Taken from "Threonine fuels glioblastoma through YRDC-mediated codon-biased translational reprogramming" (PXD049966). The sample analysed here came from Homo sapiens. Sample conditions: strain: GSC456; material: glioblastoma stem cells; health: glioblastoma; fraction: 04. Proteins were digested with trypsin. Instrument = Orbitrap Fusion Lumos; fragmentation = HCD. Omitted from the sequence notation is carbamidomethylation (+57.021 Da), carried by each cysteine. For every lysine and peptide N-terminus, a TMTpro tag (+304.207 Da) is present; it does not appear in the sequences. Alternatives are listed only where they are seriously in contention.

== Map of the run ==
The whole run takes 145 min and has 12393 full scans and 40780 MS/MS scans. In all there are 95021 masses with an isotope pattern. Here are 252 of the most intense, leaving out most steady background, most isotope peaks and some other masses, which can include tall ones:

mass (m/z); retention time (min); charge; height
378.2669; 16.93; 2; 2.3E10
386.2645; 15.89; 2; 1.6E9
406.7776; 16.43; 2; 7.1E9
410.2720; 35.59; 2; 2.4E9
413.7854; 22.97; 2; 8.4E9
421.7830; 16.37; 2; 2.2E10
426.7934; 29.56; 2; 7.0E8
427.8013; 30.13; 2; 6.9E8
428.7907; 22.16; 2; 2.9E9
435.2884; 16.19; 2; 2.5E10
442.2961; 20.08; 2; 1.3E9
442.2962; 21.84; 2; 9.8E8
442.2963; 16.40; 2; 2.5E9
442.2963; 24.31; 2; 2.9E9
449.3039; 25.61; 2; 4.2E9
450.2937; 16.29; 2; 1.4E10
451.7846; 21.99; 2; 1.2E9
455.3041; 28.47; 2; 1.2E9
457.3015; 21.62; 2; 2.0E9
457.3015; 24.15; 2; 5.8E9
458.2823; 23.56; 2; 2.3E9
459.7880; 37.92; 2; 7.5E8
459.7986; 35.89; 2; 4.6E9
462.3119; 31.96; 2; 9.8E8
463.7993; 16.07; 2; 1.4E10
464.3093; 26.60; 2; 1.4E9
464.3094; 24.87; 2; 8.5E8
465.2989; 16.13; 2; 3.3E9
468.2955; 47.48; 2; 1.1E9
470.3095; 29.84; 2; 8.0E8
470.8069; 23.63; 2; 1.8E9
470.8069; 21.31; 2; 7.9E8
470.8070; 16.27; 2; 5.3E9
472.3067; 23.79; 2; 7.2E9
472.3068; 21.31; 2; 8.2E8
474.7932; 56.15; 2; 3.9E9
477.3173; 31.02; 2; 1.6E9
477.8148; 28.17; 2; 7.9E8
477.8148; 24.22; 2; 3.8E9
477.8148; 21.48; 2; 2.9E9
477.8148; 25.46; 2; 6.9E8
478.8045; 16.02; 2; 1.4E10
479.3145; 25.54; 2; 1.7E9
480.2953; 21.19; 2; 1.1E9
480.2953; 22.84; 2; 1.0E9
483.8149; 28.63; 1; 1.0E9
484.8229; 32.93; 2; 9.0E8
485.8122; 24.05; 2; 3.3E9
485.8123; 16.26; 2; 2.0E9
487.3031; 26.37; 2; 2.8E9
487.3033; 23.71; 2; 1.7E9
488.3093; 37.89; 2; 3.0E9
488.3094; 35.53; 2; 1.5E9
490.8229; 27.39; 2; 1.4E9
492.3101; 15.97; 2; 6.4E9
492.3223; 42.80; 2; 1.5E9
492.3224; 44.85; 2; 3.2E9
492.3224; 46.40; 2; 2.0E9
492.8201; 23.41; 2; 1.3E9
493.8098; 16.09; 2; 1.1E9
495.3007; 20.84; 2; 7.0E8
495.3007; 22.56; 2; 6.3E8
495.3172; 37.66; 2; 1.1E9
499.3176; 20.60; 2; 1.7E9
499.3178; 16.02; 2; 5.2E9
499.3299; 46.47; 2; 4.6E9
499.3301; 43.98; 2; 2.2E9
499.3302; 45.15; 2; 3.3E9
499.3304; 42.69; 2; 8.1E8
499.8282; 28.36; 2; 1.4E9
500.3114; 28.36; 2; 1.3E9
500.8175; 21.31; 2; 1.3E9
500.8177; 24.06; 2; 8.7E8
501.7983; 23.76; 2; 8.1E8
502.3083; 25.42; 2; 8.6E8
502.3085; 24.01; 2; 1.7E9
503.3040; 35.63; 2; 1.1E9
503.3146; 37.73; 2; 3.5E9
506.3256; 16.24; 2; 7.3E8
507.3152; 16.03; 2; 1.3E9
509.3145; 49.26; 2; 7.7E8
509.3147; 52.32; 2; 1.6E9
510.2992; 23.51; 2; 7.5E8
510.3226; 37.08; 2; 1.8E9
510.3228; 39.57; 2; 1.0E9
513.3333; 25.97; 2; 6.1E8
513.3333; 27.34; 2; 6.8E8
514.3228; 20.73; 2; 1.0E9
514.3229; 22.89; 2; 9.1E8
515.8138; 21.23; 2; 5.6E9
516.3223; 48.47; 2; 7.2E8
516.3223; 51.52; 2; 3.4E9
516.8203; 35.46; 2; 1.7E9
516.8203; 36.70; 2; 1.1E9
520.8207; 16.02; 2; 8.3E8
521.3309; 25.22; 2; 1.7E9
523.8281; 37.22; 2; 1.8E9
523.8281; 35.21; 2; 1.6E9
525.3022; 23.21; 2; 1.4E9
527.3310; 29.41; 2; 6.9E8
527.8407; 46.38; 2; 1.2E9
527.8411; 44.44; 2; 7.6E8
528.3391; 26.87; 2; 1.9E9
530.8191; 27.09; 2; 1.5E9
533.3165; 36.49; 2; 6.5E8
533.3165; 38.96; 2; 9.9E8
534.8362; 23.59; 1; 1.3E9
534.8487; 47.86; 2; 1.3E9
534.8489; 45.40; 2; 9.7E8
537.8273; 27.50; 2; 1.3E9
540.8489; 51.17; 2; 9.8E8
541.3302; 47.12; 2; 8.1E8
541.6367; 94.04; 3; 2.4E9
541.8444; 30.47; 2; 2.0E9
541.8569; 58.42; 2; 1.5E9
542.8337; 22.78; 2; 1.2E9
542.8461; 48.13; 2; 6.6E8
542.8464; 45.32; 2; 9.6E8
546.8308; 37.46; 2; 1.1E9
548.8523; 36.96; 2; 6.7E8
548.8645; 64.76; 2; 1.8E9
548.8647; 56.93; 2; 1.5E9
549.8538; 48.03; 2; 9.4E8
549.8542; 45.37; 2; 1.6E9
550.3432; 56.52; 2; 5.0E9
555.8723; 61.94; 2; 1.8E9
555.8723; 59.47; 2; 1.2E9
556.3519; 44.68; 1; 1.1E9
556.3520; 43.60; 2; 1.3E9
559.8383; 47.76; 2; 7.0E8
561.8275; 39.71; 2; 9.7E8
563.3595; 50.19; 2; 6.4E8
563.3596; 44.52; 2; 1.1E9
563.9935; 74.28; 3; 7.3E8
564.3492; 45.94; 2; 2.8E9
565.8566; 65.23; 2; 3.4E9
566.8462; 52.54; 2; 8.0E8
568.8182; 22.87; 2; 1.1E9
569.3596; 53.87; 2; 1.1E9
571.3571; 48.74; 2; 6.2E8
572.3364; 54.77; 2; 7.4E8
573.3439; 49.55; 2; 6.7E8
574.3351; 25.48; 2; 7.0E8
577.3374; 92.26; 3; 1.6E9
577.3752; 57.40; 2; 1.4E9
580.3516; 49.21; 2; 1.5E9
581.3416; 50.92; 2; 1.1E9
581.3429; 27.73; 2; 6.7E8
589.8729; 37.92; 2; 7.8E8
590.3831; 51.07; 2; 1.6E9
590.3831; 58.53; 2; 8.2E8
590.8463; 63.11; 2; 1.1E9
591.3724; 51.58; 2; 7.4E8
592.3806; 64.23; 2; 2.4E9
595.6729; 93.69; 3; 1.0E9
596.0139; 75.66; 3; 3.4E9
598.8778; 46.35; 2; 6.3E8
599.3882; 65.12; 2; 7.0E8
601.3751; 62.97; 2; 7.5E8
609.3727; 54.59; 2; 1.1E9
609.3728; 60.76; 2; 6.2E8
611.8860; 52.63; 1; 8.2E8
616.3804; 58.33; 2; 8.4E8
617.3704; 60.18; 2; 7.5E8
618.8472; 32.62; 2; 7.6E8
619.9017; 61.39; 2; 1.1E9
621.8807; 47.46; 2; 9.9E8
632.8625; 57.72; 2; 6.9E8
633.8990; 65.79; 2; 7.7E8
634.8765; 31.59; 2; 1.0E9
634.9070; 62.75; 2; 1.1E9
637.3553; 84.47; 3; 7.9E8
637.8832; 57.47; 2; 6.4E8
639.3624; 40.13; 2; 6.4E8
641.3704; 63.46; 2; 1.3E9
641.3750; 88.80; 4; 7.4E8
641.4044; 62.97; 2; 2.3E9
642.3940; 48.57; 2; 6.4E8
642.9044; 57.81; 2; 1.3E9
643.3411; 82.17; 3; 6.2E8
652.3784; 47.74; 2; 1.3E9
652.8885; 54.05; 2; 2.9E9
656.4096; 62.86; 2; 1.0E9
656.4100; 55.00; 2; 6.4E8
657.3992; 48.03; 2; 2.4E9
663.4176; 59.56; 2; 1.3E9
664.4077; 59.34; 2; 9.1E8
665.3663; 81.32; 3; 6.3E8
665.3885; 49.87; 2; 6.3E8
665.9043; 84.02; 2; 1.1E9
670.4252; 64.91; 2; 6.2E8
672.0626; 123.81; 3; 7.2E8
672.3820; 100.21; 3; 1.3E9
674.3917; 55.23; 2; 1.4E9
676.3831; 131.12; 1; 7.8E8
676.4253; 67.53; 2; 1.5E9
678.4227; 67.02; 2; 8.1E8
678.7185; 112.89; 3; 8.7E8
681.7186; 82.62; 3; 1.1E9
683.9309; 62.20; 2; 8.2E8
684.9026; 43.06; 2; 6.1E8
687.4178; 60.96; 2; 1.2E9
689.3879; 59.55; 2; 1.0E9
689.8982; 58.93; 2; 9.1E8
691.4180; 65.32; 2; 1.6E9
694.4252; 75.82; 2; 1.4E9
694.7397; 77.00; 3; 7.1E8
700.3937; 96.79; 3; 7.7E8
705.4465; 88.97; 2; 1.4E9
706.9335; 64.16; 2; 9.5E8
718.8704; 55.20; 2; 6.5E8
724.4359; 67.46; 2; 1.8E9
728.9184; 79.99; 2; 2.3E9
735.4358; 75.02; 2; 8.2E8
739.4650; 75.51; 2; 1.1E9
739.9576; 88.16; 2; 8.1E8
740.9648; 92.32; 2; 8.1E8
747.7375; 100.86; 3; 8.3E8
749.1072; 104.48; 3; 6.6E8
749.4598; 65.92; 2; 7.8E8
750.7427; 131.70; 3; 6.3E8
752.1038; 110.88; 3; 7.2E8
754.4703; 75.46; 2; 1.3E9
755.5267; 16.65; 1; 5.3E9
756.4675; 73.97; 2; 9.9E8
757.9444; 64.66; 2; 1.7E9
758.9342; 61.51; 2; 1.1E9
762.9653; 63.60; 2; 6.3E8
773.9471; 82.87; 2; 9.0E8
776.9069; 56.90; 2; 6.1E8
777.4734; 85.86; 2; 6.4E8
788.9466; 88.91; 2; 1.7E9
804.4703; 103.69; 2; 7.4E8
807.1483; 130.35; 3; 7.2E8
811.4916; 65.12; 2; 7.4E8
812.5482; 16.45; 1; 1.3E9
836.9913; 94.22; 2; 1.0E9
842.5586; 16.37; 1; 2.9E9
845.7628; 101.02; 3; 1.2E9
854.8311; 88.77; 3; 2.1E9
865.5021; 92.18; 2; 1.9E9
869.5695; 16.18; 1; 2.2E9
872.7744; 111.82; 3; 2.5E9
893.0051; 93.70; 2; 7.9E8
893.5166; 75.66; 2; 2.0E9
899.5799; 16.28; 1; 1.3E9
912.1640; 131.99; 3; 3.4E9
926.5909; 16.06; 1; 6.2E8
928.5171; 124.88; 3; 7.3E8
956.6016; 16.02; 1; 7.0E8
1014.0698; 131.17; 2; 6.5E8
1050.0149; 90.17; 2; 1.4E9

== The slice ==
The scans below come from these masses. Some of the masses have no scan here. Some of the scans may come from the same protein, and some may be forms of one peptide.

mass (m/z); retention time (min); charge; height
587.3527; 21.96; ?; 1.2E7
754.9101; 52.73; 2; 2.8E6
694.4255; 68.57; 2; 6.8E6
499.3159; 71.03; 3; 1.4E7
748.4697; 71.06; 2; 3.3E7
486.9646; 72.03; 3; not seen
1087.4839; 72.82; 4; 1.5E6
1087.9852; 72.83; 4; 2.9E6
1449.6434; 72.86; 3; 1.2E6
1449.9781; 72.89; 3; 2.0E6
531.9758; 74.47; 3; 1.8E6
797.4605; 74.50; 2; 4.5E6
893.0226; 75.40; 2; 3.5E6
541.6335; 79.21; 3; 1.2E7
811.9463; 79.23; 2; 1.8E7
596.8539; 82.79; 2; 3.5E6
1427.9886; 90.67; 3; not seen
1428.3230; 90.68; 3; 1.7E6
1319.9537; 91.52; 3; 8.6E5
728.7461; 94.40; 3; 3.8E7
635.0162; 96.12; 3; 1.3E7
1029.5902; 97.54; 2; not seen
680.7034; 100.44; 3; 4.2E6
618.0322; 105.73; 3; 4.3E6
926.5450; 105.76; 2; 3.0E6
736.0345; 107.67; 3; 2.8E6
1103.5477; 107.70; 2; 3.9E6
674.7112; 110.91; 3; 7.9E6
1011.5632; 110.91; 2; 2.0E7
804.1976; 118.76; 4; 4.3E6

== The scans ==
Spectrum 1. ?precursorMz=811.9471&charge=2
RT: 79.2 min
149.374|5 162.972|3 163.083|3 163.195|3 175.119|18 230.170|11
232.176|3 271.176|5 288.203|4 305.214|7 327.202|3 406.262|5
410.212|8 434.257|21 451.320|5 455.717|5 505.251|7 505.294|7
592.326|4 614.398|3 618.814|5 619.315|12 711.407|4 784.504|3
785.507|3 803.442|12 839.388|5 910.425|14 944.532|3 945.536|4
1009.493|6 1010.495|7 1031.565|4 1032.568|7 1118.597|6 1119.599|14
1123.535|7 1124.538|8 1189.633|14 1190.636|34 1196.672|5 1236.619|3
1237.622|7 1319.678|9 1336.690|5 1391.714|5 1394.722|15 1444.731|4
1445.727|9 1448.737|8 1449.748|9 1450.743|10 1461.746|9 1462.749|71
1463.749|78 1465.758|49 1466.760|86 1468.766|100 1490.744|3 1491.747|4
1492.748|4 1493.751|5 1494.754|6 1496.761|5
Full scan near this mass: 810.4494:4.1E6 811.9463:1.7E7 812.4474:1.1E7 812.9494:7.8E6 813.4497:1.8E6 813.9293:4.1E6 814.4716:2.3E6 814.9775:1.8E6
Peak assignments: 175.119 (y1+), 288.203 (y2+), 614.398 (y5+), 784.504 (y7+), 944.532 (y8+), 1031.565 (y9+), 1118.597 (y10+), 1189.633 (y11+), 434.257 (b1+), 505.294 (b2+), 592.326 (b3+), 839.388 (b5+), 910.425 (b6+), 1009.493 (b7+), 1123.535 (b8+), 1236.619 (b9+), 271.176 (y2-NH3+), 406.262 (a1+), 305.214 (whole tag), 785.507 (y7+ isotope), 1010.495 (b7+ isotope), 1124.538 (b8+ isotope)
Putative peptide: EASSCAVNLVLR
Probability: 0.99
Also possible: n/a
Protein: STE20/SPS1-related proline-alanine-rich protein kinase (STK39, Q9UEW8)

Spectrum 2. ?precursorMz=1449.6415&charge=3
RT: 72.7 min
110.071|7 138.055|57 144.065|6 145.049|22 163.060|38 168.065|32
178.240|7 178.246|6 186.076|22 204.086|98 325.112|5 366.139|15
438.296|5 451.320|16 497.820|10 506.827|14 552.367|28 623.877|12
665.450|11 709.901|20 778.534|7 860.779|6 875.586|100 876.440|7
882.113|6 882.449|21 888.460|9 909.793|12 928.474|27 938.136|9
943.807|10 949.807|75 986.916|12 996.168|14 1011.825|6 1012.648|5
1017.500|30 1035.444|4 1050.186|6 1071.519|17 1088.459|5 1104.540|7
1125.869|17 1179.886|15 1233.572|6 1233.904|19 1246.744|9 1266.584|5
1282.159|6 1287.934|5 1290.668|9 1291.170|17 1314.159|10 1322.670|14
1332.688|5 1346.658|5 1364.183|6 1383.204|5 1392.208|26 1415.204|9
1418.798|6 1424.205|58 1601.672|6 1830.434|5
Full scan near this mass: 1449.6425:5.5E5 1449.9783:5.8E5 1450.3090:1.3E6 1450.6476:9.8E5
Peak assignments: 451.320 (y1+), 552.367 (y2+), 665.450 (y3+), 778.534 (y4+), 875.586 (y5+), 438.296 (y5++), 1012.648 (y6+), 506.827 (y6++), 1246.744 (y8+), 623.877 (y8++), 1418.798 (y10+), 709.901 (y10++), 497.820 (y6-H2O++), 138.055 (oxonium HexNAc fragment), 144.065 (oxonium HexNAc fragment), 168.065 (oxonium HexNAc-2H2O), 186.076 (oxonium HexNAc-H2O), 204.086 (oxonium HexNAc), 366.139 (oxonium HexHexNAc), 882.113 (Y0+++), 949.807 (Y1+++), 1017.500 (Y2+++), 1071.519 (Y3+++), 1322.670 (Y0++), 1424.205 (Y1++), 110.071 (immonium H)
Putative peptide: CNM[Oxidation]IN[Glycan:HexNAc2Hex8]GTDGDSFHPLITK
Probability: 0.90
Also possible: n/a
Protein: Lysosome membrane protein 2 (SCARB2, Q14108)

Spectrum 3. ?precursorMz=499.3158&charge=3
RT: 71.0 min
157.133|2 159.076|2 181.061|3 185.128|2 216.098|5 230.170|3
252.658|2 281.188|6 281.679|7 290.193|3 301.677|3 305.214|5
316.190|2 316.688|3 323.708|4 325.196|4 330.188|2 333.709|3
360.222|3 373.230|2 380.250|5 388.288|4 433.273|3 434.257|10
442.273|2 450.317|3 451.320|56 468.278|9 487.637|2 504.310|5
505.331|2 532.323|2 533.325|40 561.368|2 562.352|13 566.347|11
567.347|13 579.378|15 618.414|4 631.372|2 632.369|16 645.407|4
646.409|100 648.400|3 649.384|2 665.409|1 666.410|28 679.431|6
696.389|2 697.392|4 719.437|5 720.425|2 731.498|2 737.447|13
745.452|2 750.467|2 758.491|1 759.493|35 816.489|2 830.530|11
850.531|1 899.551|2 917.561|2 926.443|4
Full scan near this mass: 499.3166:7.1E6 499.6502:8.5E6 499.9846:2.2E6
Peak assignments: 451.320 (y1+), 579.378 (y2+), 290.193 (y2++), 666.410 (y3+), 333.709 (y3++), 737.447 (y4+), 850.531 (y5+), 434.257 (b1+), 533.325 (b2+), 646.409 (b3+), 759.493 (b4+), 830.530 (b5+), 917.561 (b6+), 561.368 (y2-H2O+), 562.352 (y2-NH3+), 281.679 (y2-NH3++), 648.400 (y3-H2O+), 649.384 (y3-NH3+), 325.196 (y3-NH3++), 719.437 (y4-H2O+), 720.425 (y4-NH3+), 360.222 (y4-H2O++), 899.551 (b6-H2O+), 505.331 (a2+), 618.414 (a3+), 731.498 (a4+), 157.133 (internal LA-CO), 159.076 (internal AS), 185.128 (internal LA), 216.098 (internal SQ), 305.214 (whole tag)
Putative peptide: EVLLASQK
Probability: 0.99
Also possible: n/a
Protein: Small ribosomal subunit protein bS16m (MRPS16, Q9Y3D3)

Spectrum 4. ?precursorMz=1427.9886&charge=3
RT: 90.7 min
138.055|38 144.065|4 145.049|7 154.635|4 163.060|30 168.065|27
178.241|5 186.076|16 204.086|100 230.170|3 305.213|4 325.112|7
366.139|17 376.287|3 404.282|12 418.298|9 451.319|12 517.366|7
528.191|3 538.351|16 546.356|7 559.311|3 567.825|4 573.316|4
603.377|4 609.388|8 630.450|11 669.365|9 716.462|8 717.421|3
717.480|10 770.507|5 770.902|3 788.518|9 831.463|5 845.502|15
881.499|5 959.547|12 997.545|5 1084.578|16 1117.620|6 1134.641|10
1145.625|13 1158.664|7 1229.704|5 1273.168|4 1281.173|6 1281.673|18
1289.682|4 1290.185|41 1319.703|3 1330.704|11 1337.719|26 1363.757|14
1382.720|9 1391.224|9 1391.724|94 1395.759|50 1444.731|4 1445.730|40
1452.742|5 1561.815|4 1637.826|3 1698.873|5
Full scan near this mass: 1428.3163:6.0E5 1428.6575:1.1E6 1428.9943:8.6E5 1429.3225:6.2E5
Peak assignments: 451.319 (y1+), 538.351 (y2+), 609.388 (y3+), 881.499 (y6+), 1134.641 (y9+), 567.825 (y9++), 418.298 (b1+), 546.356 (b2+), 603.377 (b3+), 716.462 (b4+), 845.502 (b5+), 959.547 (b6+), 1145.625 (b7+), 1330.704 (b9+), 1445.730 (b10+), 1698.873 (b13+), 1117.620 (y9-NH3+), 559.311 (y9-NH3++), 138.055 (oxonium HexNAc fragment), 144.065 (oxonium HexNAc fragment), 168.065 (oxonium HexNAc-2H2O), 186.076 (oxonium HexNAc-H2O), 204.086 (oxonium HexNAc), 366.139 (oxonium HexHexNAc), 528.191 (oxonium Hex2HexNAc), 1290.185 (Y0++), 1391.724 (Y1++), 305.213 (whole tag)
Putative peptide: LQGLENWGQDPGVSAN[Glycan:HexNAc2Hex8]ASK
Probability: 0.90
Also possible: n/a
Protein: Pre-B-cell leukemia transcription factor-interacting protein 1 (PBXIP1, Q96AQ6)

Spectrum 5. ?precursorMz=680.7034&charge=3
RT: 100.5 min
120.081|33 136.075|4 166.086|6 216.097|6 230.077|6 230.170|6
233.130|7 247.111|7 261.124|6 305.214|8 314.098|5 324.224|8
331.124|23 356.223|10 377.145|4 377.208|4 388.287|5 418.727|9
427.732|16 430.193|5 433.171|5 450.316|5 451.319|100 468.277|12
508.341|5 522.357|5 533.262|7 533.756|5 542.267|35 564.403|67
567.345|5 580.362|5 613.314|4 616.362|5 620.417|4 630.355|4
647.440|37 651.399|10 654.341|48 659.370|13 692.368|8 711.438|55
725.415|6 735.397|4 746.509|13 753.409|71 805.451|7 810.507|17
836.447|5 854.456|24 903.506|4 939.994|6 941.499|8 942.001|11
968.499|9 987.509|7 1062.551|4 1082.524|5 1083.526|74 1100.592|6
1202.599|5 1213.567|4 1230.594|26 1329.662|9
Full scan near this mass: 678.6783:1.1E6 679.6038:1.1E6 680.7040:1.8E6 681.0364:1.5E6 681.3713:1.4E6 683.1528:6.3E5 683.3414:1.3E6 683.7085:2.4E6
Peak assignments: 451.319 (y1+), 564.403 (y2+), 711.438 (y3+), 356.223 (y3++), 810.507 (y4+), 468.277 (b1+), 654.341 (b3+), 753.409 (b4+), 854.456 (b5+), 968.499 (b6+), 1083.526 (b7+), 1230.594 (b8+), 1329.662 (b9+), 647.440 (y3-CH4SO+), 324.224 (y3-CH4SO++), 746.509 (y4-CH4SO+), 735.397 (b4-H2O+), 836.447 (b5-H2O+), 1213.567 (b8-NH3+), 725.415 (a4+), 1202.599 (a8+), 659.370 (prec-CH4SO+++), 216.097 (internal TN), 230.077 (internal ND), 233.130 (internal M[Oxidation]L-CO), 247.111 (internal VM[Oxidation]), 261.124 (internal M[Oxidation]L), 331.124 (internal TND), 377.145 (internal NDF), 430.193 (internal VTND), 120.081 (immonium F), 136.075 (immonium Y), 305.214 (whole tag)
Putative peptide: YGEVTNDFVM[Oxidation]LK
Probability: 0.99
Also possible: n/a
Protein: Large ribosomal subunit protein uL3 (RPL3, P39023)

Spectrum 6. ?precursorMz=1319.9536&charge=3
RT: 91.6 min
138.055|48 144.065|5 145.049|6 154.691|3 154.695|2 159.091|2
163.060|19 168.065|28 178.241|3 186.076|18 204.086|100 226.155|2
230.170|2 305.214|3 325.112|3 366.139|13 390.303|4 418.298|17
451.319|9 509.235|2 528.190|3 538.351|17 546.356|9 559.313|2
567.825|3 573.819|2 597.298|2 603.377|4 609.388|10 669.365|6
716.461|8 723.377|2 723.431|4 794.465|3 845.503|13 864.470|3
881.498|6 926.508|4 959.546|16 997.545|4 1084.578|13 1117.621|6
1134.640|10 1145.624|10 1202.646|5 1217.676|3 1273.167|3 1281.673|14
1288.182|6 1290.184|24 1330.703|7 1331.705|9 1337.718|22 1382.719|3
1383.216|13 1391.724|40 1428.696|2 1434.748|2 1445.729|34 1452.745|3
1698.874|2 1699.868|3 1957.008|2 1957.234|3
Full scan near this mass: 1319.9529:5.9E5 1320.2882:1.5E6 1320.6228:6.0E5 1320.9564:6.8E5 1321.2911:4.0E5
Peak assignments: 451.319 (y1+), 538.351 (y2+), 609.388 (y3+), 723.431 (y4+), 794.465 (y5+), 881.498 (y6+), 1134.640 (y9+), 567.825 (y9++), 1434.748 (y12+), 418.298 (b1+), 546.356 (b2+), 603.377 (b3+), 716.461 (b4+), 845.503 (b5+), 959.546 (b6+), 1145.624 (b7+), 1202.646 (b8+), 1330.703 (b9+), 1445.729 (b10+), 1698.874 (b13+), 864.470 (y6-NH3+), 1117.621 (y9-NH3+), 559.313 (y9-NH3++), 1428.696 (b10-NH3+), 390.303 (a1+), 138.055 (oxonium HexNAc fragment), 144.065 (oxonium HexNAc fragment), 168.065 (oxonium HexNAc-2H2O), 186.076 (oxonium HexNAc-H2O), 204.086 (oxonium HexNAc), 366.139 (oxonium HexHexNAc), 528.190 (oxonium Hex2HexNAc), 1290.184 (Y0++), 1391.724 (Y1++), 159.091 (immonium W), 305.214 (whole tag), 1331.705 (b9+ isotope), 1699.868 (b13+ isotope)
Putative peptide: LQGLENWGQDPGVSAN[Glycan:HexNAc2Hex6]ASK
Probability: 0.90
Also possible: n/a
Protein: Pre-B-cell leukemia transcription factor-interacting protein 1 (PBXIP1, Q96AQ6)

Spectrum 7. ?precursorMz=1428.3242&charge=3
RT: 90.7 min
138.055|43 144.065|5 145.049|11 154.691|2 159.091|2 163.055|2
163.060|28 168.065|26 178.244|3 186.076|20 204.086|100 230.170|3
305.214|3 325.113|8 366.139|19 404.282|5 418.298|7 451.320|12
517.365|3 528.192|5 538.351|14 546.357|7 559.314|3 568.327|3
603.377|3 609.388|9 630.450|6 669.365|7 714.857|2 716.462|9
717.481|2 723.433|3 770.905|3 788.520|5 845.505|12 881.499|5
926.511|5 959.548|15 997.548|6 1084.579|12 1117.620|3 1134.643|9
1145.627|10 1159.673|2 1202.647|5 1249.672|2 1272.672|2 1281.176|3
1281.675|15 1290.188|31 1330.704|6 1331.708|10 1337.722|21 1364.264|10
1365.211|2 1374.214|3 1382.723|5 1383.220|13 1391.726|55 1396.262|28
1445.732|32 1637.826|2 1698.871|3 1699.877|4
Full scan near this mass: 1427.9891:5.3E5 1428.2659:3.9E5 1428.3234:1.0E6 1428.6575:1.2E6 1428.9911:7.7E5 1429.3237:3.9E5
Peak assignments: 451.320 (y1+), 538.351 (y2+), 609.388 (y3+), 723.433 (y4+), 881.499 (y6+), 1134.643 (y9+), 1249.672 (y10+), 418.298 (b1+), 546.357 (b2+), 603.377 (b3+), 716.462 (b4+), 845.505 (b5+), 959.548 (b6+), 1145.627 (b7+), 1202.647 (b8+), 1330.704 (b9+), 1445.732 (b10+), 1698.871 (b13+), 1117.620 (y9-NH3+), 559.314 (y9-NH3++), 138.055 (oxonium HexNAc fragment), 144.065 (oxonium HexNAc fragment), 168.065 (oxonium HexNAc-2H2O), 186.076 (oxonium HexNAc-H2O), 204.086 (oxonium HexNAc), 366.139 (oxonium HexHexNAc), 528.192 (oxonium Hex2HexNAc), 1290.188 (Y0++), 1391.726 (Y1++), 159.091 (immonium W), 305.214 (whole tag), 1331.708 (b9+ isotope), 1699.877 (b13+ isotope)
Putative peptide: LQGLENWGQDPGVSAN[Glycan:HexNAc2Hex8]ASK picked at isotope +1
Probability: 0.90
Also possible: n/a
Protein: Pre-B-cell leukemia transcription factor-interacting protein 1 (PBXIP1, Q96AQ6)

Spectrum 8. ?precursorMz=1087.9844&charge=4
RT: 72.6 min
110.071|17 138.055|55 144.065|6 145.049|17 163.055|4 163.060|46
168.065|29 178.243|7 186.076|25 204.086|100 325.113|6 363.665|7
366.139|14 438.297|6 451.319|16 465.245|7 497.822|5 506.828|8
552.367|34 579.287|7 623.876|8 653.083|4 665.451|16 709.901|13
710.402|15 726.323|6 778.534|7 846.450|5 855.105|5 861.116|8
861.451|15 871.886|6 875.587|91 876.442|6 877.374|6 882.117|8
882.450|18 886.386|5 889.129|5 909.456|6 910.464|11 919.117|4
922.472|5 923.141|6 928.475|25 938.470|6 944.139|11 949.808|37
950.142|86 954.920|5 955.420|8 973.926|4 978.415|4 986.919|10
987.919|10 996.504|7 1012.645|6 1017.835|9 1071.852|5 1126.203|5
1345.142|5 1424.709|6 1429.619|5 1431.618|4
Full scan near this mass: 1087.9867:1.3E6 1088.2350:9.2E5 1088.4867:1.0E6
Peak assignments: 451.319 (y1+), 552.367 (y2+), 665.451 (y3+), 778.534 (y4+), 875.587 (y5+), 438.297 (y5++), 1012.645 (y6+), 506.828 (y6++), 623.876 (y8++), 709.901 (y10++), 846.450 (y13++), 465.245 (b1+), 579.287 (b2+), 726.323 (b3+), 497.822 (y6-H2O++), 138.055 (oxonium HexNAc fragment), 144.065 (oxonium HexNAc fragment), 168.065 (oxonium HexNAc-2H2O), 186.076 (oxonium HexNAc-H2O), 204.086 (oxonium HexNAc), 366.139 (oxonium HexHexNAc), 882.117 (Y0+++), 949.808 (Y1+++), 110.071 (immonium H), 710.402 (y10++ isotope), 882.450 (Y0+++ isotope), 950.142 (Y1+++ isotope)
Putative peptide: CNM[Oxidation]IN[Glycan:HexNAc2Hex8]GTDGDSFHPLITK picked at isotope +2
Probability: 0.90
Also possible: n/a
Protein: Lysosome membrane protein 2 (SCARB2, Q14108)

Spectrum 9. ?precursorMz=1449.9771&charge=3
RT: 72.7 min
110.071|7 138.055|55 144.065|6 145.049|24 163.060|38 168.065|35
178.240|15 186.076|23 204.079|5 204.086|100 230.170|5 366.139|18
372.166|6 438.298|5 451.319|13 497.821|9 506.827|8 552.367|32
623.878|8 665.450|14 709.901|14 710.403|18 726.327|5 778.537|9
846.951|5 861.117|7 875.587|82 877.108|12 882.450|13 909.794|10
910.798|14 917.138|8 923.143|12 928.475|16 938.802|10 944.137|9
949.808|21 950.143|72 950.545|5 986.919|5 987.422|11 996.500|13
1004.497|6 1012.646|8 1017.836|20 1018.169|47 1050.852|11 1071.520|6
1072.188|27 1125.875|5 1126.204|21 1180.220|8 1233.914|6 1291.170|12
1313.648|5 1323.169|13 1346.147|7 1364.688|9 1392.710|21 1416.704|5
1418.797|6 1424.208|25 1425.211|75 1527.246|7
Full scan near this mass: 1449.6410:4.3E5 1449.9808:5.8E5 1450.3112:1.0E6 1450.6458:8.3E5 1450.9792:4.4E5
Peak assignments: 451.319 (y1+), 552.367 (y2+), 665.450 (y3+), 778.537 (y4+), 875.587 (y5+), 438.298 (y5++), 1012.646 (y6+), 506.827 (y6++), 623.878 (y8++), 1418.797 (y10+), 709.901 (y10++), 726.327 (b3+), 497.821 (y6-H2O++), 138.055 (oxonium HexNAc fragment), 144.065 (oxonium HexNAc fragment), 168.065 (oxonium HexNAc-2H2O), 186.076 (oxonium HexNAc-H2O), 204.086 (oxonium HexNAc), 366.139 (oxonium HexHexNAc), 949.808 (Y1+++), 1071.520 (Y3+++), 1424.208 (Y1++), 372.166 (internal SFH), 110.071 (immonium H), 710.403 (y10++ isotope), 950.143 (Y1+++ isotope)
Putative peptide: CNM[Oxidation]IN[Glycan:HexNAc2Hex8]GTDGDSFHPLITK picked at isotope +1
Probability: 0.90
Also possible: n/a
Protein: Lysosome membrane protein 2 (SCARB2, Q14108)

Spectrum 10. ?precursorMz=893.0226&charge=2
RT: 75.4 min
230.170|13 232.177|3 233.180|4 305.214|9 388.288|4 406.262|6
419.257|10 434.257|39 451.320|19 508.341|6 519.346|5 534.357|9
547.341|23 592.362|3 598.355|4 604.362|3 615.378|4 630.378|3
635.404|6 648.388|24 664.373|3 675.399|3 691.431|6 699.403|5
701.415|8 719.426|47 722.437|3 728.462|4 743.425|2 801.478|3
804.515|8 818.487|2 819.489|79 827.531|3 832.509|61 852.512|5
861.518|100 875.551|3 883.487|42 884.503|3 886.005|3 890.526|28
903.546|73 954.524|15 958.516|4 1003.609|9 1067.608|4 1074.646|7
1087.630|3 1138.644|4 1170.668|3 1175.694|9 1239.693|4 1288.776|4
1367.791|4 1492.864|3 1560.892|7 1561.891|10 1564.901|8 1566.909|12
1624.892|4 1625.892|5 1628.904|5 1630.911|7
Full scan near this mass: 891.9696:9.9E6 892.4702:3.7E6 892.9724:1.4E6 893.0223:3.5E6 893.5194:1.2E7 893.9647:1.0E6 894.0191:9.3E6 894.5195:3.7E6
Peak assignments: 451.320 (y1+), 743.425 (y3+), 958.516 (y5+), 1170.668 (y7+), 419.257 (b1+), 615.378 (b3+), 728.462 (b4+), 827.531 (b5+), 598.355 (b3-NH3+), 884.503 (prec-NH3++), 305.214 (whole tag)
Putative peptide: NPVLVSQYEK
Probability: 0.90
Also possible: n/a
Protein: Archaemetzincin-2 (AMZ2, Q86W34)

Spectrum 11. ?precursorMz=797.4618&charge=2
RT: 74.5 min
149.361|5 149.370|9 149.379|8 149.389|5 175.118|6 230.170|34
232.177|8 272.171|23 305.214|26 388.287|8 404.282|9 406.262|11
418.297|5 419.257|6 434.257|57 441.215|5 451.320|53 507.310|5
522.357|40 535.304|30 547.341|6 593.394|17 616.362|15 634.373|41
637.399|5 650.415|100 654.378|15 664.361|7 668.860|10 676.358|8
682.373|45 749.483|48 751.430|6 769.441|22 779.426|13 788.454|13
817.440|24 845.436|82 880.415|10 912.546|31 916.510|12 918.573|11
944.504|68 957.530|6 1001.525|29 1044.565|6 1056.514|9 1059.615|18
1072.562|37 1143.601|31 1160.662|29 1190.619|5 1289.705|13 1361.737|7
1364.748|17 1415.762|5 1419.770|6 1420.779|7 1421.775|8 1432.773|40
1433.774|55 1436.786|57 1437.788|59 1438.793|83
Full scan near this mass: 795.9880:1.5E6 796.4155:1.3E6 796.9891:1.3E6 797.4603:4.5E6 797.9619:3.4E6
Peak assignments: 451.320 (y1+), 522.357 (y2+), 593.394 (y3+), 650.415 (y4+), 749.483 (y5+), 912.546 (y6+), 1059.615 (y7+), 1160.662 (y8+), 434.257 (b1+), 535.304 (b2+), 682.373 (b3+), 845.436 (b4+), 944.504 (b5+), 1001.525 (b6+), 1072.562 (b7+), 1143.601 (b8+), 664.361 (b3-H2O+), 406.262 (a1+), 507.310 (a2+), 654.378 (a3+), 817.440 (a4+), 916.510 (a5+), 1044.565 (a7+), 788.454 (prec-H2O++), 305.214 (whole tag)
Putative peptide: ETFYVGAAK
Probability: 0.99
Also possible: n/a
Protein: Fas apoptotic inhibitory molecule 1 (FAIM, Q9NVQ4)

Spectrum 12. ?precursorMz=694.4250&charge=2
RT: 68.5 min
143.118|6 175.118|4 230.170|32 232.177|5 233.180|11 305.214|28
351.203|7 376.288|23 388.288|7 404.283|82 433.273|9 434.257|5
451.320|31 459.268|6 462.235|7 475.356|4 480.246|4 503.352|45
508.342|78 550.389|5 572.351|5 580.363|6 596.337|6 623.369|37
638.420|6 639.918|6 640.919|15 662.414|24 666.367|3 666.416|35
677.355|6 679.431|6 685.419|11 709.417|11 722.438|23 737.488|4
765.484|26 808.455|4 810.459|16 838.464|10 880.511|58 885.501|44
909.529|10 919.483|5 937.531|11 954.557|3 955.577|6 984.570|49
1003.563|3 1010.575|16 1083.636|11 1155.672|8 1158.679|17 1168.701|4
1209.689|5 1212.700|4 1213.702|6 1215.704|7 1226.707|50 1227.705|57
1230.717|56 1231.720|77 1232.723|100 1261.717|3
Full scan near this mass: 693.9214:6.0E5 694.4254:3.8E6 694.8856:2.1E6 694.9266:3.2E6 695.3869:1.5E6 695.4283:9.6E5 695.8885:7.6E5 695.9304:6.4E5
Peak assignments: 451.320 (y1+), 508.342 (y2+), 623.369 (y3+), 722.438 (y4+), 885.501 (y5+), 984.570 (y6+), 404.283 (b1+), 503.352 (b2+), 666.416 (b3+), 765.484 (b4+), 880.511 (b5+), 937.531 (b6+), 376.288 (a1+), 475.356 (a2+), 638.420 (a3+), 737.488 (a4+), 685.419 (prec-H2O++), 305.214 (whole tag)
Putative peptide: VVYVDGK
Probability: 0.99
Also possible: n/a
Protein: Fas apoptotic inhibitory molecule 1 (FAIM, Q9NVQ4)

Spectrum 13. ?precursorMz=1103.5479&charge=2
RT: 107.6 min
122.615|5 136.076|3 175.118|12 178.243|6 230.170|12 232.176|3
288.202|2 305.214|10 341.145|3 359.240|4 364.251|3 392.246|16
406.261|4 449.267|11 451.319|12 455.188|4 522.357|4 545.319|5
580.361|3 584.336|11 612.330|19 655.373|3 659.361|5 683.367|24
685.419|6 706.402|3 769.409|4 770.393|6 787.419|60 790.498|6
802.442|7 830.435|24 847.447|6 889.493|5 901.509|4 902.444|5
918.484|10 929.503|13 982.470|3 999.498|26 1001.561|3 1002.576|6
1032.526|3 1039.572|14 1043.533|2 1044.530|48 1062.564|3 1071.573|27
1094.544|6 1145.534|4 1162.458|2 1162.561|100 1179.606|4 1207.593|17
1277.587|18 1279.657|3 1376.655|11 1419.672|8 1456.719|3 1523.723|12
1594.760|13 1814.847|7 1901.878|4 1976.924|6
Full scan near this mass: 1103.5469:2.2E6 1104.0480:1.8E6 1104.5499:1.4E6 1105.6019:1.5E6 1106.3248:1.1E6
Peak assignments: 175.118 (y1+), 288.202 (y2+), 359.240 (y3+), 545.319 (y4+), 659.361 (y5+), 787.419 (y6+), 902.444 (y7+), 999.498 (y8+), 1162.561 (y9+), 1277.587 (y10+), 1376.655 (y11+), 1523.723 (y12+), 1594.760 (y13+), 1814.847 (y15+), 392.246 (b1+), 449.267 (b2+), 612.330 (b3+), 683.367 (b4+), 830.435 (b5+), 929.503 (b6+), 1044.530 (b7+), 1207.593 (b8+), 1419.672 (b10+), 770.393 (y6-NH3+), 982.470 (y8-NH3+), 1145.534 (y9-NH3+), 1901.878 (b14-NH3+), 364.251 (a1+), 584.336 (a3+), 655.373 (a4+), 802.442 (a5+), 901.509 (a6+), 1179.606 (a8+), 1094.544 (prec-H2O++), 341.145 (internal PDQ), 455.188 (internal PDQN), 136.076 (immonium Y), 305.214 (whole tag)
Putative peptide: SGYAFVDYPDQNWAIR
Probability: 0.99
Also possible: n/a
Protein: Insulin-like growth factor 2 mRNA-binding protein 2 (IGF2BP2, Q9Y6M1)

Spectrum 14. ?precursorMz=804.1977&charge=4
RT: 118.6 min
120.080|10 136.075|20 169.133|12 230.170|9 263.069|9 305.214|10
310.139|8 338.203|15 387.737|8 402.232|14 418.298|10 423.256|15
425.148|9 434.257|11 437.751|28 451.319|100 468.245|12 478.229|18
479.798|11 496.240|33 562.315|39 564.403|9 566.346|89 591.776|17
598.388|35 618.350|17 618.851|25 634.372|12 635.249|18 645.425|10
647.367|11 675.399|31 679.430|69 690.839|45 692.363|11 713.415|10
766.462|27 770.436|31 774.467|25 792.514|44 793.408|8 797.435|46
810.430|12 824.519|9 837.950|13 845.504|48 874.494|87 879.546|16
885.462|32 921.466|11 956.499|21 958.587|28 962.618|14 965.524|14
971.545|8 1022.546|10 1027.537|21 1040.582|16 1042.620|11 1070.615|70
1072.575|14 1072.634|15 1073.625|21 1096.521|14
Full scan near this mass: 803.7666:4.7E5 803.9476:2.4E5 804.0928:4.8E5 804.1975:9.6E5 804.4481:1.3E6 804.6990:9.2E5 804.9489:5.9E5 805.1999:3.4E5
Peak assignments: 451.319 (y1+), 566.346 (y2+), 679.430 (y3+), 792.514 (y4+), 962.618 (y6+), 1072.575 (y17++), 434.257 (b1+), 562.315 (b2+), 675.399 (b3+), 874.494 (b5+), 971.545 (b6+), 1070.615 (b7+), 1040.582 (y17-CH4SO++), 1042.620 (a7+), 310.139 (internal PPD), 496.240 (internal PPDSV), 305.214 (whole tag)
Putative peptide: EQLQAPVPPDSVPSLQNM[Oxidation]GLLLDK
Probability: 0.90
Also possible: n/a
Protein: Pre-B-cell leukemia transcription factor-interacting protein 1 (PBXIP1, Q96AQ6)
Apparently also in the isolation window: LNLEAINYM[Oxidation]AADGDFK [z=3] - 598.388 (y2+), 645.425 (b3+), 713.415 (y3+), 770.436 (y4+), 774.467 (b4+), 845.504 (b5+), 885.462 (y5+), 956.499 (y6+), 958.587 (b6+), 1027.537 (y7+), 1072.634 (b7+)

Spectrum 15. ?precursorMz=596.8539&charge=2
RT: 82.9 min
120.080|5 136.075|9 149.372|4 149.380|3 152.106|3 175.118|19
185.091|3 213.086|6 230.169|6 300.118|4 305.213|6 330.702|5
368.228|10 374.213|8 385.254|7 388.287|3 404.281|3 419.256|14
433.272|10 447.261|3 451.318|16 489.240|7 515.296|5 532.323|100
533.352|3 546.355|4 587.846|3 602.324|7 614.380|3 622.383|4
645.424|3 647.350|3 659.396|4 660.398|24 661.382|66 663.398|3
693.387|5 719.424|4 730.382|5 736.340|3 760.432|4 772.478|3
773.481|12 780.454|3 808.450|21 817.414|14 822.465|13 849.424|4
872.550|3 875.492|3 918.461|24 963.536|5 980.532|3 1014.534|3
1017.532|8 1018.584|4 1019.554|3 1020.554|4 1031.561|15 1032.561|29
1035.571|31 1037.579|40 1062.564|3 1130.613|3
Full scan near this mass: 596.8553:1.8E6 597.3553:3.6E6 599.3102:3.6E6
Peak assignments: 175.118 (y1+), 385.254 (y3+), 532.323 (y4+), 647.350 (y5+), 760.432 (y6+), 433.272 (b1+), 546.355 (b2+), 661.382 (b3+), 808.450 (b4+), 1018.584 (b6+), 368.228 (y3-NH3+), 515.296 (y4-NH3+), 780.454 (a4+), 587.846 (prec-H2O++), 120.080 (immonium F), 305.213 (whole tag)
Putative peptide: QIDFPLR
Probability: 0.95
Also possible: n/a
Protein: Insulin-like growth factor 2 mRNA-binding protein 2 (IGF2BP2, Q9Y6M1)

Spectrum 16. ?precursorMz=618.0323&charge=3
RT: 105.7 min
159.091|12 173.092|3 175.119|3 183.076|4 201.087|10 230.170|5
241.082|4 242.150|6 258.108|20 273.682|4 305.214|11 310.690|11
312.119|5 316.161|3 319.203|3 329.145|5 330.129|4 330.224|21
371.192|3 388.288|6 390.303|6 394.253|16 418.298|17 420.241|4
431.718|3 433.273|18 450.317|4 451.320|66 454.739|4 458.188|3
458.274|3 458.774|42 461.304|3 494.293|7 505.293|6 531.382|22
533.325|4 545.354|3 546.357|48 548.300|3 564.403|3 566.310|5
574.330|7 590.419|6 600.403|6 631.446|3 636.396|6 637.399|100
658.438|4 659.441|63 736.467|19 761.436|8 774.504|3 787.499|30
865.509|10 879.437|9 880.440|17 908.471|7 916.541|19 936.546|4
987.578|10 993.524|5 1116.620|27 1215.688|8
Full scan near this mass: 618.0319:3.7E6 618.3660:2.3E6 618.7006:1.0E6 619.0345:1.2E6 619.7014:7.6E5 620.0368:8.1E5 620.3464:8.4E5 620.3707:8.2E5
Peak assignments: 451.320 (y1+), 637.399 (y2+), 319.203 (y2++), 736.467 (y3+), 865.509 (y4+), 936.546 (y5+), 433.273 (b1+), 546.357 (b2+), 659.441 (b3+), 787.499 (b4+), 916.541 (b5+), 987.578 (b6+), 1116.620 (b7+), 1215.688 (b8+), 310.690 (y2-NH3++), 631.446 (a3+), 173.092 (internal EA-CO), 183.076 (internal EA-H2O), 201.087 (internal EA), 242.150 (internal LQ), 258.108 (internal QE), 312.119 (internal EAE-H2O), 329.145 (internal QEA), 330.129 (internal EAE), 371.192 (internal LQE), 458.188 (internal QEAE), 159.091 (immonium W), 305.214 (whole tag)
Putative peptide: QLLQEAEVWK
Probability: 0.99
Also possible: n/a
Protein: Melanoma inhibitory activity protein 2 (MIA2, Q96PC5) (or a close relative)

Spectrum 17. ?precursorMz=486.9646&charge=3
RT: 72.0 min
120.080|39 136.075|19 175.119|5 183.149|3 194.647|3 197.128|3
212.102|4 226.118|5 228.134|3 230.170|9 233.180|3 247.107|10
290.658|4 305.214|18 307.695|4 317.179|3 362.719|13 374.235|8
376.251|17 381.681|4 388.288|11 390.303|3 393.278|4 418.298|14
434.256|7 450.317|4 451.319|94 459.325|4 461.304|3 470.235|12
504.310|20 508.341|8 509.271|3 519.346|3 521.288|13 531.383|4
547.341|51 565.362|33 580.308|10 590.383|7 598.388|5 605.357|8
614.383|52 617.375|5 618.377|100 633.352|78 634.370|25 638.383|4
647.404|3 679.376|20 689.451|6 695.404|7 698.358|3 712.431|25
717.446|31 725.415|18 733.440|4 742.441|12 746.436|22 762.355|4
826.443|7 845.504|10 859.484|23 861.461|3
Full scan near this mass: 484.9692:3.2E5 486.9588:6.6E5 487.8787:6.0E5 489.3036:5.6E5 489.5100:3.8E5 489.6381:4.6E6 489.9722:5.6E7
Peak assignments: 451.319 (y1+), 614.383 (y2+), 307.695 (y2++), 742.441 (y3+), 418.298 (b1+), 547.341 (b2+), 618.377 (b3+), 717.446 (b4+), 845.504 (b5+), 725.415 (y3-NH3+), 390.303 (a1+), 519.346 (a2+), 590.383 (a3+), 689.451 (a4+), 228.134 (internal VQ), 136.075 (immonium Y), 305.214 (whole tag)
Putative peptide: LEAVQYK
Probability: 0.99
Also possible: n/a
Protein: Cystatin-A (CSTA, P01040)

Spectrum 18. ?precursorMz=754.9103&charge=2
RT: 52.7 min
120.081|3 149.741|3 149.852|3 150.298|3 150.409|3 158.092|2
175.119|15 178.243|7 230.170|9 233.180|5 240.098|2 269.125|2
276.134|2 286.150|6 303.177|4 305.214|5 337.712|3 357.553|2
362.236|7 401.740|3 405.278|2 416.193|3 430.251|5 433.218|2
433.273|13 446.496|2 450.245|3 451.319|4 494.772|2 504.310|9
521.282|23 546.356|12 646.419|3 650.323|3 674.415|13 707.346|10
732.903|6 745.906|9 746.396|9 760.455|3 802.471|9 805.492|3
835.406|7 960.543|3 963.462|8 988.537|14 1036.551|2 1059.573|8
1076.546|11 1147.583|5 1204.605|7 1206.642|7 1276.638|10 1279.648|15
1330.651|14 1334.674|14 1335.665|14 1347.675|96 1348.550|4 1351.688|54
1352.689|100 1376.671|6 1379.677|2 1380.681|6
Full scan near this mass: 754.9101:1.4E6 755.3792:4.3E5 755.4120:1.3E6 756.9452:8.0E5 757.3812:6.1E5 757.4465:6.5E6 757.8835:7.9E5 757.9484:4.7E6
Peak assignments: 175.119 (y1+), 303.177 (y2+), 450.245 (y3+), 521.282 (y4+), 650.323 (y5+), 707.346 (y6+), 835.406 (y7+), 963.462 (y8+), 1076.546 (y9+), 1147.583 (y10+), 362.236 (b1+), 433.273 (b2+), 546.356 (b3+), 674.415 (b4+), 802.471 (b5+), 988.537 (b7+), 1059.573 (b8+), 1206.642 (b9+), 158.092 (y1-NH3+), 286.150 (y2-NH3+), 433.218 (y3-NH3+), 405.278 (a2+), 646.419 (a4+), 960.543 (a7+), 745.906 (prec-H2O++), 746.396 (prec-NH3++), 120.081 (immonium F), 305.214 (whole tag)
Putative peptide: GALQQGEAFQR
Probability: 0.99
Also possible: n/a
Protein: Pre-B-cell leukemia transcription factor-interacting protein 1 (PBXIP1, Q96AQ6)

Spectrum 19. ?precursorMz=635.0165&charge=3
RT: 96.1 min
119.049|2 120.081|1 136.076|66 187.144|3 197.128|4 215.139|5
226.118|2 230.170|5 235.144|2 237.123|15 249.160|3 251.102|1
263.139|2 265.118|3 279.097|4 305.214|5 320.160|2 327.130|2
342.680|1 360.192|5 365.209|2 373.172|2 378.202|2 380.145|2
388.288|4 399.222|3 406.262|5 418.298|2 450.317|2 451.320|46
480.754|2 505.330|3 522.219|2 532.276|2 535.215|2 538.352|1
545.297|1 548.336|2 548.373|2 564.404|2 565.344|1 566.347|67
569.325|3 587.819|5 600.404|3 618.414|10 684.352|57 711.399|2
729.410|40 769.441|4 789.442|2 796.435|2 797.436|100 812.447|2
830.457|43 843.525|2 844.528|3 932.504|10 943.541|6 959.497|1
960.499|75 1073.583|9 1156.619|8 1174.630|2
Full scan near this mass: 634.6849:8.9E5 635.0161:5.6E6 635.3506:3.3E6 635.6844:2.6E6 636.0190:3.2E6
Peak assignments: 451.320 (y1+), 566.347 (y2+), 729.410 (y3+), 365.209 (y3++), 830.457 (y4+), 943.541 (y5+), 406.262 (b1+), 569.325 (b2+), 684.352 (b3+), 797.436 (b4+), 960.499 (b5+), 1073.583 (b6+), 1174.630 (b7+), 548.336 (y2-H2O+), 711.399 (y3-H2O+), 812.447 (y4-H2O+), 545.297 (y6-NH3++), 1156.619 (b7-H2O+), 769.441 (a4+), 932.504 (a5+), 187.144 (internal IT-CO), 197.128 (internal IT-H2O), 215.139 (internal IT), 237.123 (internal TY-CO), 251.102 (internal YD-CO), 265.118 (internal TY), 279.097 (internal YD), 360.192 (internal YIT-H2O), 378.202 (internal YIT), 380.145 (internal TYD), 136.076 (immonium Y), 305.214 (whole tag)
Putative peptide: TYDLYITYDK
Probability: 0.99
Also possible: n/a
Protein: Ubiquitin-like-conjugating enzyme ATG3 (ATG3, Q9NT62)

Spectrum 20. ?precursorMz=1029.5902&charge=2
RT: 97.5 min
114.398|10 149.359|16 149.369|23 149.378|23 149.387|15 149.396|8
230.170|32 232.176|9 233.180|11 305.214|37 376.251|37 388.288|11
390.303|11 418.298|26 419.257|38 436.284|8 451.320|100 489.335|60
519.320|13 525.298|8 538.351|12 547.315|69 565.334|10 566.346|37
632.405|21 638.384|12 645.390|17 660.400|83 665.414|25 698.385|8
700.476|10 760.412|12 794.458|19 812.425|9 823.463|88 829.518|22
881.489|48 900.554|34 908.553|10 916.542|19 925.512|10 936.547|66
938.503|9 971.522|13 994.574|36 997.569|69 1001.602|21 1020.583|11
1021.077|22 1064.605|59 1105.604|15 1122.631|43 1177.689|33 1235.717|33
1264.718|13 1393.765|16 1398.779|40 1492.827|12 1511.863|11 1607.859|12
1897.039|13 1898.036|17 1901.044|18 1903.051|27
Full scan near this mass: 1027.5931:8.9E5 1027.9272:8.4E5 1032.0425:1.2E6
Peak assignments: 451.320 (y1+), 566.346 (y2+), 665.414 (y3+), 794.458 (y4+), 881.489 (y5+), 994.574 (y6+), 1122.631 (y7+), 1235.717 (y8+), 1398.779 (y9+), 1511.863 (y10+), 419.257 (b1+), 547.315 (b2+), 660.400 (b3+), 823.463 (b4+), 936.547 (b5+), 1064.605 (b6+), 1177.689 (b7+), 1264.718 (b8+), 1393.765 (b9+), 1492.827 (b10+), 1607.859 (b11+), 1105.604 (y7-NH3+), 519.320 (a2+), 632.405 (a3+), 908.553 (a5+), 1020.583 (prec-H2O++), 1021.077 (prec-NH3++), 305.214 (whole tag)
Putative peptide: NQIYIQLSEVDK
Probability: 0.99
Also possible: n/a
Protein: Melanoma inhibitory activity protein 2 (MIA2, Q96PC5) (or a close relative)

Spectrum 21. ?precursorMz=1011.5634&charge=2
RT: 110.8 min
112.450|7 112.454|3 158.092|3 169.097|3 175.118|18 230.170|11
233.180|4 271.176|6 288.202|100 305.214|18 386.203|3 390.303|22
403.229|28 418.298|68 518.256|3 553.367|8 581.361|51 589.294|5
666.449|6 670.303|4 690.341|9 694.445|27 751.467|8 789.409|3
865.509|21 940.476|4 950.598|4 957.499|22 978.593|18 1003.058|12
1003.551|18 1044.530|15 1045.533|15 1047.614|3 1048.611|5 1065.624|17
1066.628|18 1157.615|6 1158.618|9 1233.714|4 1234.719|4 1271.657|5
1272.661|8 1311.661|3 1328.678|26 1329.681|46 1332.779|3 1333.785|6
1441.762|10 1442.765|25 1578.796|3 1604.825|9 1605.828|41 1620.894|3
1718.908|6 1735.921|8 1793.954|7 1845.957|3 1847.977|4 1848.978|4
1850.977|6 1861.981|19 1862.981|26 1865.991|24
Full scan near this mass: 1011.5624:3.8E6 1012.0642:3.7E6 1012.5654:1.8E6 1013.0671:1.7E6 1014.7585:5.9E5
Peak assignments: 175.118 (y1+), 288.202 (y2+), 403.229 (y3+), 518.256 (y4+), 589.294 (y5+), 690.341 (y6+), 789.409 (y7+), 957.499 (y9+), 1044.530 (y10+), 1157.615 (y11+), 1271.657 (y12+), 1328.678 (y13+), 1441.762 (y14+), 1604.825 (y15+), 418.298 (b1+), 581.361 (b2+), 694.445 (b3+), 751.467 (b4+), 865.509 (b5+), 978.593 (b6+), 1065.624 (b7+), 1233.714 (b9+), 1332.779 (b10+), 158.092 (y1-NH3+), 271.176 (y2-NH3+), 386.203 (y3-NH3+), 940.476 (y9-NH3+), 1311.661 (y13-NH3+), 1047.614 (b7-H2O+), 390.303 (a1+), 553.367 (a2+), 666.449 (a3+), 950.598 (a6+), 169.097 (internal PA), 305.214 (whole tag), 1045.533 (y10+ isotope), 1066.628 (b7+ isotope), 1234.719 (b9+ isotope), 1272.661 (y12+ isotope)
Putative peptide: LYIGNLSPAVTADDLR
Probability: 0.99
Also possible: n/a
Protein: Insulin-like growth factor 2 mRNA-binding protein 2 (IGF2BP2, Q9Y6M1)

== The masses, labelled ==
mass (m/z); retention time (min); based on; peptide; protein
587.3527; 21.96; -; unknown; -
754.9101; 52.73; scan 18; GALQQGEAFQR; PBXIP1
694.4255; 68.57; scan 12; VVYVDGK; FAIM
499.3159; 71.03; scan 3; EVLLASQK; MRPS16
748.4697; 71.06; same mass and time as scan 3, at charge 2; EVLLASQK; MRPS16
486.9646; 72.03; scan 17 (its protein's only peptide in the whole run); LEAVQYK; CSTA (rests on one peptide)
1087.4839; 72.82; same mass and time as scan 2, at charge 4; CNM[Oxidation]IN[Glycan:HexNAc2Hex8]GTDGDSFHPLITK; SCARB2
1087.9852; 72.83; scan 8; CNM[Oxidation]IN[Glycan:HexNAc2Hex8]GTDGDSFHPLITK picked at isotope +2; SCARB2
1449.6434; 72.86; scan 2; CNM[Oxidation]IN[Glycan:HexNAc2Hex8]GTDGDSFHPLITK; SCARB2
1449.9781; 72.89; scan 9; CNM[Oxidation]IN[Glycan:HexNAc2Hex8]GTDGDSFHPLITK picked at isotope +1; SCARB2
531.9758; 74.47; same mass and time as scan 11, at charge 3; ETFYVGAAK; FAIM
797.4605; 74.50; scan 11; ETFYVGAAK; FAIM
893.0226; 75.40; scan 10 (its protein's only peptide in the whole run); NPVLVSQYEK; AMZ2 (rests on one peptide)
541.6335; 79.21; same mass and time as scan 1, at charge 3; EASSCAVNLVLR; STK39
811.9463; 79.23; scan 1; EASSCAVNLVLR; STK39
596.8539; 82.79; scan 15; QIDFPLR; IGF2BP2
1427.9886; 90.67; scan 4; LQGLENWGQDPGVSAN[Glycan:HexNAc2Hex8]ASK; PBXIP1
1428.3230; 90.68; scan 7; LQGLENWGQDPGVSAN[Glycan:HexNAc2Hex8]ASK picked at isotope +1; PBXIP1
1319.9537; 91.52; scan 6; LQGLENWGQDPGVSAN[Glycan:HexNAc2Hex6]ASK; PBXIP1
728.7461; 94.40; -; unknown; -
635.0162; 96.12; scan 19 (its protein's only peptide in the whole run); TYDLYITYDK; ATG3 (rests on one peptide)
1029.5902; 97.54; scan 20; NQIYIQLSEVDK; MIA2 (or a close relative)
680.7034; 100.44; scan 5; YGEVTNDFVM[Oxidation]LK; RPL3
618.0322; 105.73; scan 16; QLLQEAEVWK; MIA2 (or a close relative)
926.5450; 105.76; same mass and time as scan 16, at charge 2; QLLQEAEVWK; MIA2 (or a close relative)
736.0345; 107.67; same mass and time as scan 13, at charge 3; SGYAFVDYPDQNWAIR; IGF2BP2
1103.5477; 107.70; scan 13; SGYAFVDYPDQNWAIR; IGF2BP2
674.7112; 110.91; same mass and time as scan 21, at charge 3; LYIGNLSPAVTADDLR; IGF2BP2
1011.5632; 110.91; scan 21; LYIGNLSPAVTADDLR; IGF2BP2
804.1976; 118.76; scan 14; EQLQAPVPPDSVPSLQNM[Oxidation]GLLLDK; PBXIP1

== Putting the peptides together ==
- Scans 4, 6, 7, 14 and 18: 3 peptides of Pre-B-cell leukemia transcription factor-interacting protein 1 (PBXIP1, Q96AQ6). These scans cover residues 251-274, 315-325 and 440-458 of its 731 residues.
- Scans 11 and 12: 2 peptides of Fas apoptotic inhibitory molecule 1 (FAIM, Q9NVQ4). These scans cover residues 31-37 and 52-60 of its 179 residues.
- Scans 13, 15 and 21: 3 peptides of Insulin-like growth factor 2 mRNA-binding protein 2 (IGF2BP2, Q9Y6M1). These scans cover residues 5-20, 38-53 and 191-197 of its 599 residues.
- Scans 16 and 20: 2 peptides of Melanoma inhibitory activity protein 2 (MIA2, Q96PC5). These scans cover residues 832-841 and 942-953 of its 1412 residues. Each could also come from a close relative.